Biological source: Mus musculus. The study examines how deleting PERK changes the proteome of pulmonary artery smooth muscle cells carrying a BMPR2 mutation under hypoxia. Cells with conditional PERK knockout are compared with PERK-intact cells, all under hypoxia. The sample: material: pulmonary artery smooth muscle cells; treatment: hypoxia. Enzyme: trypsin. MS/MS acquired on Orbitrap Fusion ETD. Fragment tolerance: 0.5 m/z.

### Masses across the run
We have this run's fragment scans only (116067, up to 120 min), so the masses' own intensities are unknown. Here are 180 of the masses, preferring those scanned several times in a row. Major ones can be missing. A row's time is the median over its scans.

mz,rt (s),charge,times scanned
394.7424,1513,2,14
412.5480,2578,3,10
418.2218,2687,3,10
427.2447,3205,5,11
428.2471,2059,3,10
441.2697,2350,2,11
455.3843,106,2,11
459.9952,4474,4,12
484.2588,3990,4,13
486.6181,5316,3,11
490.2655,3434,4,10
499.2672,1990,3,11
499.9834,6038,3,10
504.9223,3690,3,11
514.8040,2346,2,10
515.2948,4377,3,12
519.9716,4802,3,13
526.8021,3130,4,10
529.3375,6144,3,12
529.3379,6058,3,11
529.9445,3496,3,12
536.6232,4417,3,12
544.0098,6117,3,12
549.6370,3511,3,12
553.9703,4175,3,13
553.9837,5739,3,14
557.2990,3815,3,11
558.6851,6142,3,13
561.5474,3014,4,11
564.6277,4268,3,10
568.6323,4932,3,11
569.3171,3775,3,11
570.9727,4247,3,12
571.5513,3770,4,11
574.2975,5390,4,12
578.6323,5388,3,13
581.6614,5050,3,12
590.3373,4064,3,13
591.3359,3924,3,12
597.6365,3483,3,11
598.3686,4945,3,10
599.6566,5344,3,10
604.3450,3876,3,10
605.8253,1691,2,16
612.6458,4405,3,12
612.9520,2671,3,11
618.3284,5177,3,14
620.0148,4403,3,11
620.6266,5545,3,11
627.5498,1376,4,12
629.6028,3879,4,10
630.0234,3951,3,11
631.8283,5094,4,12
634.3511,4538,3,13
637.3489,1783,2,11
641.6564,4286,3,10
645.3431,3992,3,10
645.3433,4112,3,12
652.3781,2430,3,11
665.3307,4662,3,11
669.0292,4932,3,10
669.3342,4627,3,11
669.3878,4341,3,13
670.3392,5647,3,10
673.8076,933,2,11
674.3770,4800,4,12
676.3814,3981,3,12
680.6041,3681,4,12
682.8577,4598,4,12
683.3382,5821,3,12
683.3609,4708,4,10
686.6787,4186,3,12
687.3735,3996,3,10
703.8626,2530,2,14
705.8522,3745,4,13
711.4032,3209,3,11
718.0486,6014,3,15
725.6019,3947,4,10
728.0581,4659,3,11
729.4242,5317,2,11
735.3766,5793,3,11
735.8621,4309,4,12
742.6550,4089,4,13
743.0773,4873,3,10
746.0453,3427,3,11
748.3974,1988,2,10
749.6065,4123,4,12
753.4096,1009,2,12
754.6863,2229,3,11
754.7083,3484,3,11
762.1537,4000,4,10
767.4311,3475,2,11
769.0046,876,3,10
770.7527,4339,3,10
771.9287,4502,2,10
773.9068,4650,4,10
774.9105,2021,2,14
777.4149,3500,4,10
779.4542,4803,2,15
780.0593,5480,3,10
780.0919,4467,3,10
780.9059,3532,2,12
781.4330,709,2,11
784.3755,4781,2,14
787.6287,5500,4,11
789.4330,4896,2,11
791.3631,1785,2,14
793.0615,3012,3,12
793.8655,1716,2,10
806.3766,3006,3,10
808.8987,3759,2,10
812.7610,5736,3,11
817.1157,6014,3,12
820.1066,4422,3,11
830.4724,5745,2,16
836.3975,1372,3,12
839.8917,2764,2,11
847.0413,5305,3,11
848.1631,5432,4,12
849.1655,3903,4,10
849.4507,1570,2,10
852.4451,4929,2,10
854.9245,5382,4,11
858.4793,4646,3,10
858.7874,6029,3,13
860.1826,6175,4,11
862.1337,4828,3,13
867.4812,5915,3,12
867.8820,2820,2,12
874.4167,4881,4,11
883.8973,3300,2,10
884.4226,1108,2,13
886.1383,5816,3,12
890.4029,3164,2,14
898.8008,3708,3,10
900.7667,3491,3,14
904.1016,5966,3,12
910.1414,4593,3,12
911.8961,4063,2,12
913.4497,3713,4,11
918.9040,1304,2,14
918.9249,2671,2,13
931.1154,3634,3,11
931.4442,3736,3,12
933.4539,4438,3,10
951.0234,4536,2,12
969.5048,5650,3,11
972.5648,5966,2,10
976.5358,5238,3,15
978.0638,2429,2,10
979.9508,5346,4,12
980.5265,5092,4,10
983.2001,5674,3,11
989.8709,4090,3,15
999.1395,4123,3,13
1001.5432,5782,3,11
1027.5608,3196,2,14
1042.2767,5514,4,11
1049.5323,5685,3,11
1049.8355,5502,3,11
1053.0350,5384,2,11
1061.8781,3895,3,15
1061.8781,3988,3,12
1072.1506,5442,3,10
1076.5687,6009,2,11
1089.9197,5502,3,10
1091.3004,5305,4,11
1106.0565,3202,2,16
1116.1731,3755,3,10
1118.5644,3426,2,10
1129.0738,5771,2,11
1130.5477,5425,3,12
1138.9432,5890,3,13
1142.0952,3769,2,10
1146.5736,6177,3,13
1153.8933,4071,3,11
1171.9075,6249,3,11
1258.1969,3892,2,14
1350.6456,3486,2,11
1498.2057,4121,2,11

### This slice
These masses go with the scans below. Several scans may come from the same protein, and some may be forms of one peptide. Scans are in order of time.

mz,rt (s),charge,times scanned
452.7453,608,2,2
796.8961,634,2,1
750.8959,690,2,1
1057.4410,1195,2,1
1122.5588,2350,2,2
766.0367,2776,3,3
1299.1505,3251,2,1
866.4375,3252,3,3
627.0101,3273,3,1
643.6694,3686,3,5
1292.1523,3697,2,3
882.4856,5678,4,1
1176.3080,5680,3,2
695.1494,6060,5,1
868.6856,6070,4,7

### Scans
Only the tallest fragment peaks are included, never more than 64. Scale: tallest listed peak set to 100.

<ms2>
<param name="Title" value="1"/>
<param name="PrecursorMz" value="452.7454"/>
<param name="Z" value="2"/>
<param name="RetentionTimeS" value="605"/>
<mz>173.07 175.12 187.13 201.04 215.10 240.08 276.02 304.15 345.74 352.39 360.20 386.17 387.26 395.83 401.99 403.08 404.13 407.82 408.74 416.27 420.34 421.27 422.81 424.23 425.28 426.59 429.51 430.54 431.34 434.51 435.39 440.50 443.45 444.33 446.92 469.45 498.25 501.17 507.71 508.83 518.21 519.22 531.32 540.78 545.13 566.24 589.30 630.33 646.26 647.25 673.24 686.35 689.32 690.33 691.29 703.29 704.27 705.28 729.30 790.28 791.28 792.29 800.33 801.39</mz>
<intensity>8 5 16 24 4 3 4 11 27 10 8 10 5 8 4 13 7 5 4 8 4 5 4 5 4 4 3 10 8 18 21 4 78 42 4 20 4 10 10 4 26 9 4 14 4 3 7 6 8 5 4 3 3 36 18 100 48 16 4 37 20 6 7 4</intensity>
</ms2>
Explained peaks: y(1) +R = 175.12 | y(3) +QG = 360.20 | y(5) +SA = 518.21 | y(7) +VS = 704.27 | y(8)^2+ +T = 403.08 | b(2) +VT = 201.04 | b(6) = 545.13 | b(7) +Q = 673.24 | y(2)-17 = 215.10 | y(5)-17 = 501.17 | y(7)-18 = 686.35 | a(2) = 173.07 | prec-18^2+ = 443.45 | y(5) iso1 = 519.22 | y(7) iso1 = 705.28
Proposed peptide: VTVSSAQGR
Chance of being right: 0.99
Protein: Isoform 7 of Dystonin (Dst, Q91ZU6-8) (or a close relative)

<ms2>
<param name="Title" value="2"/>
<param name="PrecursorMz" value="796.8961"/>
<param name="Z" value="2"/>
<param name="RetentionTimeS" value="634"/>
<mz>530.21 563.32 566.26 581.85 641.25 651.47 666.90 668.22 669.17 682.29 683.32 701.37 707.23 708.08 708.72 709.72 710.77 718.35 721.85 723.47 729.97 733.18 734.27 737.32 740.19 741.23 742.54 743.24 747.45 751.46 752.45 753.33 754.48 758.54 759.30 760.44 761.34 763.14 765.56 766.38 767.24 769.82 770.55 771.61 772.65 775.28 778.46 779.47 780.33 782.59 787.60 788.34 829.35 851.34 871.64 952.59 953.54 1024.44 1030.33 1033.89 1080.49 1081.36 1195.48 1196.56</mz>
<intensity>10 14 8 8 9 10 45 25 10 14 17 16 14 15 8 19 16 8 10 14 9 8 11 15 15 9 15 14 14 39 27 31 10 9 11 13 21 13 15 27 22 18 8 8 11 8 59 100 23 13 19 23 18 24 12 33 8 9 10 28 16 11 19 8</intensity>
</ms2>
Explained peaks: y(4) = 563.32 | y(7) +SSN = 851.34 | y(8) +T = 952.59 | y(9) +Q = 1080.49 | y(10) +D = 1195.48 | y(11)^2+ +H = 666.90 | y(12)^2+ +I = 723.47 | b(5) = 641.25 | b(7) +TS = 829.35 | b(9) +SN = 1030.33 | y(8) iso1 = 953.54 | y(9) iso1 = 1081.36 | y(10) iso1 = 1196.56
Proposed peptide: FIHDQTSSNPKYR
Chance of being right: 0.99
Protein: Tricarboxylate transport protein, mitochondrial (Slc25a1, Q8JZU2)

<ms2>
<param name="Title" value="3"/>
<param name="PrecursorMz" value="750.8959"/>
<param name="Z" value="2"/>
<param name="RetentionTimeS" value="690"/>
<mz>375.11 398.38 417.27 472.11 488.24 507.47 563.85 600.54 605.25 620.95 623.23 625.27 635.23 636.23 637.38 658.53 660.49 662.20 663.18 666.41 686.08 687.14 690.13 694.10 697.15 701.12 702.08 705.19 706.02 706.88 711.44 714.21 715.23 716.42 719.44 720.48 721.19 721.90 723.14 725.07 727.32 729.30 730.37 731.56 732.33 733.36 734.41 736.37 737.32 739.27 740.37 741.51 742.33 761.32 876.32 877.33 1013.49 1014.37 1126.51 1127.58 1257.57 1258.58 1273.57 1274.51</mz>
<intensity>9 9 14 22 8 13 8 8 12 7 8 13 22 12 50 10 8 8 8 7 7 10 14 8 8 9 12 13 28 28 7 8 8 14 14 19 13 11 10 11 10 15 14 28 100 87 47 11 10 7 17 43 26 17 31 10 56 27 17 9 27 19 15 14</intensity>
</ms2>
Explained peaks: y(7) = 761.32 | y(8) +D = 876.32 | y(9) +H = 1013.49 | y(9)^2+ = 507.47 | y(10) +I = 1126.51 | y(10)^2+ = 563.85 | y(11) +F = 1273.57 | y(11)^2+ = 637.38 | b(3) +VKF = 375.11 | b(4) +I = 488.24 | b(5) +H = 625.27 | b(6) +D = 740.37 | b(11) = 1257.57 | prec-18^2+ = 741.51 | y(8) iso1 = 877.33 | y(9) iso1 = 1014.37 | y(10) iso1 = 1127.58 | b(11) iso1 = 1258.58 | y(11) iso1 = 1274.51
Proposed peptide: VKFIHDQTSSNPK
Chance of being right: 0.99
Protein: Tricarboxylate transport protein, mitochondrial (Slc25a1, Q8JZU2)

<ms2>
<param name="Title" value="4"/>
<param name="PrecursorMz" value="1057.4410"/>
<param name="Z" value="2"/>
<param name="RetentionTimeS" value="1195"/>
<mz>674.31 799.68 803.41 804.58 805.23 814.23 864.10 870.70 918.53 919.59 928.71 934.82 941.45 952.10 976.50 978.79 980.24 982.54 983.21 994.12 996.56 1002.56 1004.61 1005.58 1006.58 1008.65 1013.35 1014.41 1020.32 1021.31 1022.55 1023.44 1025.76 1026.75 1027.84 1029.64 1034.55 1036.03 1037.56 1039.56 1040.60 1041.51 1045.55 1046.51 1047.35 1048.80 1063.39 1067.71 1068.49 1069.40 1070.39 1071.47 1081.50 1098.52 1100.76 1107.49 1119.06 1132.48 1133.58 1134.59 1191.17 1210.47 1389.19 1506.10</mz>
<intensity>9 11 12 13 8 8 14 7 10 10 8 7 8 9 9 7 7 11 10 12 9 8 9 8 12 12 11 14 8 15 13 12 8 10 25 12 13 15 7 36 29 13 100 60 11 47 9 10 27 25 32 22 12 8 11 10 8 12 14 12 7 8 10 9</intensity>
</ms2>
Explained peaks: y(6) = 674.31 | y(7) +E = 803.41 | y(8) +D = 918.53 | y(9) +Y = 1081.50 | y(10) +E = 1210.47 | y(14)^2+ = 864.10 | y(15)^2+ +E = 928.71 | prec-18^2+ = 1048.80
Proposed peptide: EEEEEEEEYDEGSNLKR
Chance of being right: 0.90
Protein: Malectin (Mlec, Q6ZQI3)

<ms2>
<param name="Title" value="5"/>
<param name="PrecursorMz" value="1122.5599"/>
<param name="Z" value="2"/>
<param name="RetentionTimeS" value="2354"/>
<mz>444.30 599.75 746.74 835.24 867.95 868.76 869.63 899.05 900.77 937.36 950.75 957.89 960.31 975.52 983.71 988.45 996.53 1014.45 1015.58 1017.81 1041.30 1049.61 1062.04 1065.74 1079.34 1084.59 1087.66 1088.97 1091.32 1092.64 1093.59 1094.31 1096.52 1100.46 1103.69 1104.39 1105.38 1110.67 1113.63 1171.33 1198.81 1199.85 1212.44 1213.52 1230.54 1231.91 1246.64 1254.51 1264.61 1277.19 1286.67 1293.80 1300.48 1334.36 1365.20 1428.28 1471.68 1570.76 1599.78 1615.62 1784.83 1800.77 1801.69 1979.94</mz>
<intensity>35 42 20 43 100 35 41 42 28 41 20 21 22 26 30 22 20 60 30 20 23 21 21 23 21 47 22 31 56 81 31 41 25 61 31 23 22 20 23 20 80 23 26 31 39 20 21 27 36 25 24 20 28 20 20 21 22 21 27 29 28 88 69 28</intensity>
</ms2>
Explained peaks: y(4) = 444.30 | y(9) = 988.45 | y(11) +QN = 1230.54 | y(16)^2+ = 957.89 | b(8) = 1014.45 | b(15) = 1800.77 | b(18)^2+ +PSL = 1049.61 | y(11)-17 = 1213.52 | b(8)-18 = 996.53 | a(13) = 1570.76 | prec-18^2+ = 1113.63 | b(8) iso1 = 1015.58 | b(15) iso1 = 1801.69
Proposed peptide: TVEYHRLDQNVNEAMPSLK
Chance of being right: 0.90
Protein: Keratinocyte-associated transmembrane protein 2 (Kct2, Q8K201) (or a close relative)

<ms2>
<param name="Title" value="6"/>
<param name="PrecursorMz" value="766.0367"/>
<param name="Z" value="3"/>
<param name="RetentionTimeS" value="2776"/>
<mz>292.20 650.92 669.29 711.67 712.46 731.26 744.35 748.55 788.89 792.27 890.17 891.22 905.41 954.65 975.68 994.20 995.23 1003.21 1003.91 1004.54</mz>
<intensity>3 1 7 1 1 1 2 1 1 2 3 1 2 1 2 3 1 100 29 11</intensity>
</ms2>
Explained peaks: y(15)^2+ = 890.17 | y(17)^2+ +PE = 1003.21 | y(17)^3+ = 669.29 | b(2) +YK = 292.20 | y(17)-18^2+ = 994.20
Proposed peptide: YKPESDELTAEKITEFCHR
Chance of being right: 0.90
Protein: Protein disulfide-isomerase (P4hb, P09103)

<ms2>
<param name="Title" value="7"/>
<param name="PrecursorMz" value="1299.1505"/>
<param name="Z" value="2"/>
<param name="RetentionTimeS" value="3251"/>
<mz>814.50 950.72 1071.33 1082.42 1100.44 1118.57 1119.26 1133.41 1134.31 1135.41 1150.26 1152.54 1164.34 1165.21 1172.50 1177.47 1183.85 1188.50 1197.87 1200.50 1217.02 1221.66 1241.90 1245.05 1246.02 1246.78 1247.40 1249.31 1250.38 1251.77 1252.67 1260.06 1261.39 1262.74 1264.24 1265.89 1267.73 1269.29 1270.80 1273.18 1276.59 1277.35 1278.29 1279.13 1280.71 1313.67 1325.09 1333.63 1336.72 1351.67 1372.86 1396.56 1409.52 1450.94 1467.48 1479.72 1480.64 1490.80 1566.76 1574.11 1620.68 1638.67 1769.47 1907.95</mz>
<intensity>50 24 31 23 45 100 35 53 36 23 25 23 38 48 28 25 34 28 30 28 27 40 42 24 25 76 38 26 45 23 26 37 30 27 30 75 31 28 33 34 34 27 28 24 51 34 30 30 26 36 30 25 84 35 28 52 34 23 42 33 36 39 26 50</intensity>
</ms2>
Explained peaks: y(10) = 1118.57 | y(11) +K = 1246.78 | y(12) +Y = 1409.52 | y(14) +TK = 1638.67 | b(10) = 1188.50 | b(11) +Y = 1351.67 | b(12) +K = 1479.72 | b(16) = 1907.95 | b(11)-18 = 1333.63 | b(12) iso1 = 1480.64
Proposed peptide: LITLEEEMTKYKPESDELTAEK
Chance of being right: 0.90
Protein: Protein disulfide-isomerase (P4hb, P09103)

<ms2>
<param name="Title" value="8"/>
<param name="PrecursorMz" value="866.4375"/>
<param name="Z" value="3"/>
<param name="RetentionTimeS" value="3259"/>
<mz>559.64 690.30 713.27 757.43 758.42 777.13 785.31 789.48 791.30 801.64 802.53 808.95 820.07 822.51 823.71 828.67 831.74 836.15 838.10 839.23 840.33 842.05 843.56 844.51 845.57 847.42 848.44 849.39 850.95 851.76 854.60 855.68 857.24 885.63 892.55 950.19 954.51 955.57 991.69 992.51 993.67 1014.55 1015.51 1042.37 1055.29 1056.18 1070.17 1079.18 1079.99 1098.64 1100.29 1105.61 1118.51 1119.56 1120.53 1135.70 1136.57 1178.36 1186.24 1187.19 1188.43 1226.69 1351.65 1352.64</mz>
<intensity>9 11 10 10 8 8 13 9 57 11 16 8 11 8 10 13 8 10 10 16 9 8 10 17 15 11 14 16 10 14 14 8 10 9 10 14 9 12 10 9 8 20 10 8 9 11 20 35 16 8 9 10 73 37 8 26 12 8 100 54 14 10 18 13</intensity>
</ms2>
Explained peaks: y(6) = 690.30 | y(8) +SD = 892.55 | y(10) +PE = 1118.51 | y(14)^2+ = 820.07 | y(15)^2+ +M = 885.63 | y(16)^2+ +E = 950.19 | y(17)^2+ +E = 1014.55 | y(18)^2+ +E = 1079.18 | y(19)^2+ +L = 1135.70 | y(20)^2+ +T = 1186.24 | y(20)^3+ = 791.30 | b(11) = 1351.65 | b(16)^2+ = 954.51 | b(9)-18 = 1042.37 | y(10) iso1 = 1119.56 | b(11) iso1 = 1352.64
Proposed peptide: LITLEEEMTKYKPESDELTAEK
Chance of being right: 0.99
Protein: Protein disulfide-isomerase (P4hb, P09103)

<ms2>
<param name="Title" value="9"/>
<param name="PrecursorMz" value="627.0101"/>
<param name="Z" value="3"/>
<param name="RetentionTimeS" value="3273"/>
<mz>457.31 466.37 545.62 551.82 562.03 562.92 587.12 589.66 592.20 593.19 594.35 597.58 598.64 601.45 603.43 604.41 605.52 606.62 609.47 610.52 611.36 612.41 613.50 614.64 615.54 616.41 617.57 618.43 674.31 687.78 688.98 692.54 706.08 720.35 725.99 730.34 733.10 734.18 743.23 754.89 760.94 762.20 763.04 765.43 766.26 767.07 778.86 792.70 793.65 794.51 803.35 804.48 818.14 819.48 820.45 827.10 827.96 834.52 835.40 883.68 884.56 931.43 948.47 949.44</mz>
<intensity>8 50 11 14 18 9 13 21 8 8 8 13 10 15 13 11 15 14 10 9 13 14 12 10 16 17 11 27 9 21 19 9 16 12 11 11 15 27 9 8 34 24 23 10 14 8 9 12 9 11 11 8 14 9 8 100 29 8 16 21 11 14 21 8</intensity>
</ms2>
Explained peaks: y(6) = 674.31 | y(7) +E = 803.35 | y(8) +K = 931.43 | y(8)^2+ = 466.37 | y(10)^2+ +LK = 587.12 | y(11)^2+ +G = 615.54 | y(14)^2+ +EFF = 827.10 | y(15)^2+ +L = 883.68 | b(8) = 948.47 | b(10)^2+ +KE = 603.43 | b(8) iso1 = 949.44
Proposed peptide: ILEFFGLKKEECPAVR
Chance of being right: 0.99
Protein: Protein disulfide-isomerase (P4hb, P09103)

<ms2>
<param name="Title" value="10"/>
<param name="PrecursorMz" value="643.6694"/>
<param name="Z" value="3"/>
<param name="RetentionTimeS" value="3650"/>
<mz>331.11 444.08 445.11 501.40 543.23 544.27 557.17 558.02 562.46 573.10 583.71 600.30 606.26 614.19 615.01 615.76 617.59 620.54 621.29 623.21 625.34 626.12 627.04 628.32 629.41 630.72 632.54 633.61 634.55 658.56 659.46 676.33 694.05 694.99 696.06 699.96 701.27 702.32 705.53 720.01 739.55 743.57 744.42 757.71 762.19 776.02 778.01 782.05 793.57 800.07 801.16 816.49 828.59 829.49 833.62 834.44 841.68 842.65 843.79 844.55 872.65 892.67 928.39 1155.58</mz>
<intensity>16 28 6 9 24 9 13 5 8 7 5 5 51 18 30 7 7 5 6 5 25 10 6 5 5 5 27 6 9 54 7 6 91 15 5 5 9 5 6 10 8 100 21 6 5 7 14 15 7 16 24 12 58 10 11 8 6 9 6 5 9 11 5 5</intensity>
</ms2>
Explained peaks: -
Proposed peptide: unassigned

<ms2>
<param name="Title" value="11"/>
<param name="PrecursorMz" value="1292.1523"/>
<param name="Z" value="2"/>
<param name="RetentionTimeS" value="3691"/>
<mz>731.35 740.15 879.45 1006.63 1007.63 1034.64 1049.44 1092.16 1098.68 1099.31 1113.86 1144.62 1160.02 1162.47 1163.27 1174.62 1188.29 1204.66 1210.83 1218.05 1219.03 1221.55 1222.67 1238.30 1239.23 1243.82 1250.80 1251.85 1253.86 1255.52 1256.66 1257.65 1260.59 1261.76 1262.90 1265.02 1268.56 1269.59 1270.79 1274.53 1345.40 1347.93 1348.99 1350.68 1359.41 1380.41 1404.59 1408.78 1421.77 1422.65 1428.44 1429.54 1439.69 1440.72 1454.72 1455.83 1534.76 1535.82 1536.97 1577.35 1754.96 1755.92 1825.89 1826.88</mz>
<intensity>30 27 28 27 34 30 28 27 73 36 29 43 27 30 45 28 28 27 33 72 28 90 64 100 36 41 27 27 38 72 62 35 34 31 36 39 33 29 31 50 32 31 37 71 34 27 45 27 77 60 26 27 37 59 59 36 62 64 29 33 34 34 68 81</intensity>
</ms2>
Explained peaks: y(7) = 731.35 | y(9) +KF = 1006.63 | y(11) +SQ = 1221.55 | y(12) +E = 1350.68 | y(13) +A = 1421.77 | y(14) +L = 1534.76 | y(16) +GY = 1754.96 | y(17) +A = 1825.89 | b(11) = 1049.44 | b(12) +L = 1162.47 | y(11)-17 = 1204.66 | b(8)-18 = 740.15 | y(11) iso1 = 1222.67 | y(13) iso1 = 1422.65 | y(14) iso1 = 1535.82 | y(16) iso1 = 1755.92 | y(17) iso1 = 1826.88
Proposed peptide: AGLEQGSDAGYLAESQKFGELALTK
Chance of being right: 0.90
Protein: Trifunctional enzyme subunit alpha, mitochondrial (Hadha, Q8BMS1)

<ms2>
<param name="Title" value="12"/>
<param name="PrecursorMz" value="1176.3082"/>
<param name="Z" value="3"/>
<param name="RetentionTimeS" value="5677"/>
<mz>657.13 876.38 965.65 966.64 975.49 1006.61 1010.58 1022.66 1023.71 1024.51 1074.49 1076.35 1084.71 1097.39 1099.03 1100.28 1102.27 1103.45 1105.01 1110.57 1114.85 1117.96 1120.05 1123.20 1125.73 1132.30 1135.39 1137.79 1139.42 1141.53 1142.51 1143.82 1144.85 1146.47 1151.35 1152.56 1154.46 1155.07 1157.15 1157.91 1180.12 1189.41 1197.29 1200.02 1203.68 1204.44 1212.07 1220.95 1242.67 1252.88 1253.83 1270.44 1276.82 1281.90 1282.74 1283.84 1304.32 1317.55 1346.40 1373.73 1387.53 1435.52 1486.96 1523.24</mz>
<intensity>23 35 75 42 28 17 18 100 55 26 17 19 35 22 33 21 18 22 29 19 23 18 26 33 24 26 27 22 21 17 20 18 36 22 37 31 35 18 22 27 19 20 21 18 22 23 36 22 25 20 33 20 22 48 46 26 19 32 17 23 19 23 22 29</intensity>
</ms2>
Explained peaks: y(9) = 965.65 | y(10) +G = 1022.66 | y(20)^2+ = 1114.85 | y(22)^2+ +DP = 1220.95 | y(23)^2+ +V = 1270.44 | y(30)^3+ = 1084.71 | b(20)^2+ = 1123.20 | b(23)^2+ +IFG = 1281.90 | y(9) iso1 = 966.64 | y(10) iso1 = 1023.71
Proposed peptide: YLAPTILTDVDPNSKVMQEEIFGPILPIVSVK
Chance of being right: 0.60
Next best: another sequence or form (0.40)
Protein: Aldehyde dehydrogenase family 3 member A2 (Aldh3a2, P47740), if the peptide is right

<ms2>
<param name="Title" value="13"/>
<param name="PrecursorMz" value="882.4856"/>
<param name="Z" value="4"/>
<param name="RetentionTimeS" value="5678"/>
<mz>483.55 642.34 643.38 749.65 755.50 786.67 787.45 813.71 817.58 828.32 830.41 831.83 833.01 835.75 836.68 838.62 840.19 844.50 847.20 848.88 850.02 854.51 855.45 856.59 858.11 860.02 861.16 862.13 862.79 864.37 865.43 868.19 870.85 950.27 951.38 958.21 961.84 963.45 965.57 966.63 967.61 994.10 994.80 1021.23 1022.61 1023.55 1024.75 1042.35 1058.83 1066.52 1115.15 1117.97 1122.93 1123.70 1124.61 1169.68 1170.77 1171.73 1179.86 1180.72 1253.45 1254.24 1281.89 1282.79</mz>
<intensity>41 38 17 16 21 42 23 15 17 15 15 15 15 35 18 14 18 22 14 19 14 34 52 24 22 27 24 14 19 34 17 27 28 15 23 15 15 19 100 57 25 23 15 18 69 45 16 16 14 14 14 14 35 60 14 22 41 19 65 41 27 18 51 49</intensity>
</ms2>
Explained peaks: y(6) = 642.34 | y(7) +L = 755.50 | y(9) +PI = 965.57 | y(9)^2+ = 483.55 | y(10) +G = 1022.61 | y(11) +F = 1169.68 | y(12) +I = 1282.79 | y(17)^2+ = 950.27 | b(16)^2+ = 864.37 | b(18)^2+ +MQ = 994.10 | b(19)^2+ +E = 1058.83 | b(20)^2+ +E = 1122.93 | b(21)^2+ +I = 1179.86 | b(23)^2+ +FG = 1281.89 | b(21)-18^2+ = 1170.77 | b(8)-18 or b(16)-18^2+ = 855.45 | y(6) iso1 = 643.38 | y(9) iso1 = 966.63 | y(10) iso1 = 1023.55
Proposed peptide: YLAPTILTDVDPNSKVMQEEIFGPILPIVSVK
Chance of being right: 0.90
Protein: Aldehyde dehydrogenase family 3 member A2 (Aldh3a2, P47740)

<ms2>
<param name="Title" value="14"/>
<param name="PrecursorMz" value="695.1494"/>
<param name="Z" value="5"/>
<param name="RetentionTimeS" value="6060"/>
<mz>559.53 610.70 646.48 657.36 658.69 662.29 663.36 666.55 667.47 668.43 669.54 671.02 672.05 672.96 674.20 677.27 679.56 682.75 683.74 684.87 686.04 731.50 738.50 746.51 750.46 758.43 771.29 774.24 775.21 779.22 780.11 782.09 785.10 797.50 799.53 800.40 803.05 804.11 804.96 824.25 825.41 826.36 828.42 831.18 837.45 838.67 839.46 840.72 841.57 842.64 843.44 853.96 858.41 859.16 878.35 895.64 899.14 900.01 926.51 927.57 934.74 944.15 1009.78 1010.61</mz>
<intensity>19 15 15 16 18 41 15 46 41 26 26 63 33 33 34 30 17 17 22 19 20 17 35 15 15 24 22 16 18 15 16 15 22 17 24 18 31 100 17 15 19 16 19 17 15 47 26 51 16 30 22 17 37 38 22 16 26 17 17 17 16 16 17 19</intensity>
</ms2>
Explained peaks: y(7) = 738.50 | y(8) +S = 825.41 | y(9) +T = 926.51 | y(13)^2+ = 671.02 | y(16)^2+ +DDI = 842.64 | y(17)^2+ +I = 899.14 | y(18)^2+ +A = 934.74 | b(15)^2+ = 803.05 | b(16)^2+ +A = 838.67
Proposed peptide: DVESDSAKQFLLAAEAIDDIPFGITSNSGVFSK
Chance of being right: 0.90
Protein: Protein disulfide-isomerase (P4hb, P09103)

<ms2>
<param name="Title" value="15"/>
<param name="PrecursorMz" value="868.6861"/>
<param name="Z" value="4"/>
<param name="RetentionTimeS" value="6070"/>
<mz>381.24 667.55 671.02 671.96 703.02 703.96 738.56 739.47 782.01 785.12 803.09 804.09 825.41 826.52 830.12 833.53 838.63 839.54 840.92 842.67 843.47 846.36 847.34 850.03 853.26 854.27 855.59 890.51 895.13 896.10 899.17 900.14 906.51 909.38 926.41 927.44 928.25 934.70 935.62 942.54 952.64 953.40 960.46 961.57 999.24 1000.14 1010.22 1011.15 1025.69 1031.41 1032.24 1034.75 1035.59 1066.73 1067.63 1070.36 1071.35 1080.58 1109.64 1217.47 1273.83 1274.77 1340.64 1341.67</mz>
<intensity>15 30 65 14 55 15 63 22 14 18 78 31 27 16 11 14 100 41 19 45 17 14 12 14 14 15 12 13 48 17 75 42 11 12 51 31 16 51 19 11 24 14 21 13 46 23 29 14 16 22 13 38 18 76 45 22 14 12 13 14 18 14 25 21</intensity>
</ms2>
The same neutral mass as scan 14, in a different charge state and at about the same time. The peaks in common include scan 14's b(15)^2+, b(16)^2+, y(8), y(9), y(13)^2+, y(16)^2+, y(17)^2+ and y(18)^2+.
Explained peaks: y(3) +FSK = 381.24 | y(8) = 825.41 | y(9) +T = 926.41 | y(13) = 1340.64 | y(13)^2+ = 671.02 | y(15)^2+ +DI = 785.12 | y(16)^2+ +D = 842.67 | y(17)^2+ +I = 899.17 | y(18)^2+ +A = 934.70 | y(19)^2+ +E = 999.24 | y(20)^2+ +A = 1034.75 | y(21)^2+ +A = 1070.36 | b(9) = 960.46 | b(12)^2+ +FLL = 667.55 | b(13)^2+ +A = 703.02 | b(15)^2+ +AE = 803.09 | b(16)^2+ +A = 838.63 | b(17)^2+ +I = 895.13 | b(18)^2+ +D = 952.64 | b(19)^2+ +D = 1010.22 | b(20)^2+ +I = 1066.73 | b(23)^2+ +PFG = 1217.47 | b(24)^2+ +I = 1273.83 | y(9)-17 = 909.38 | y(7) or b(14)^2+ = 738.56 | y(8) iso1 = 826.52 | y(9) iso1 = 927.44 | b(9) iso1 = 961.57 | y(13) iso1 = 1341.67
Proposed peptide: DVESDSAKQFLLAAEAIDDIPFGITSNSGVFSK
Chance of being right: 0.99
Protein: Protein disulfide-isomerase (P4hb, P09103)

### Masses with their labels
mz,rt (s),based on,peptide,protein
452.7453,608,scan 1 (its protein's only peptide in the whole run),VTVSSAQGR,Dst (or a close relative) (rests on one peptide)
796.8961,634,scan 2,FIHDQTSSNPKYR,Slc25a1
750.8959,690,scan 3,VKFIHDQTSSNPK,Slc25a1
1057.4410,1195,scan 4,EEEEEEEEYDEGSNLKR,Mlec
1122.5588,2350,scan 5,TVEYHRLDQNVNEAMPSLK,Kct2 (or a close relative)
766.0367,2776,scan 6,YKPESDELTAEKITEFCHR,P4hb
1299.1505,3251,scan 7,LITLEEEMTKYKPESDELTAEK,P4hb
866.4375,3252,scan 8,LITLEEEMTKYKPESDELTAEK,P4hb
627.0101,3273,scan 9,ILEFFGLKKEECPAVR,P4hb
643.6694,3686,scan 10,not assigned,-
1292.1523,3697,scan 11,AGLEQGSDAGYLAESQKFGELALTK,Hadha
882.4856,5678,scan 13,YLAPTILTDVDPNSKVMQEEIFGPILPIVSVK,Aldh3a2
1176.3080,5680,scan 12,YLAPTILTDVDPNSKVMQEEIFGPILPIVSVK (uncertain),"Aldh3a2, if the peptide is right"
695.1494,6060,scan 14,DVESDSAKQFLLAAEAIDDIPFGITSNSGVFSK,P4hb
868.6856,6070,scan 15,DVESDSAKQFLLAAEAIDDIPFGITSNSGVFSK,P4hb

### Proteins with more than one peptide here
- Scans 2 and 3: 2 peptides of Tricarboxylate transport protein, mitochondrial (Slc25a1, Q8JZU2). These scans cover residues 148-162 of its 311 residues.
- Scans 6, 7, 8, 9, 14 and 15: 4 peptides of Protein disulfide-isomerase (P4hb, P09103). These scans cover residues 165-197 and 303-347 of its 509 residues.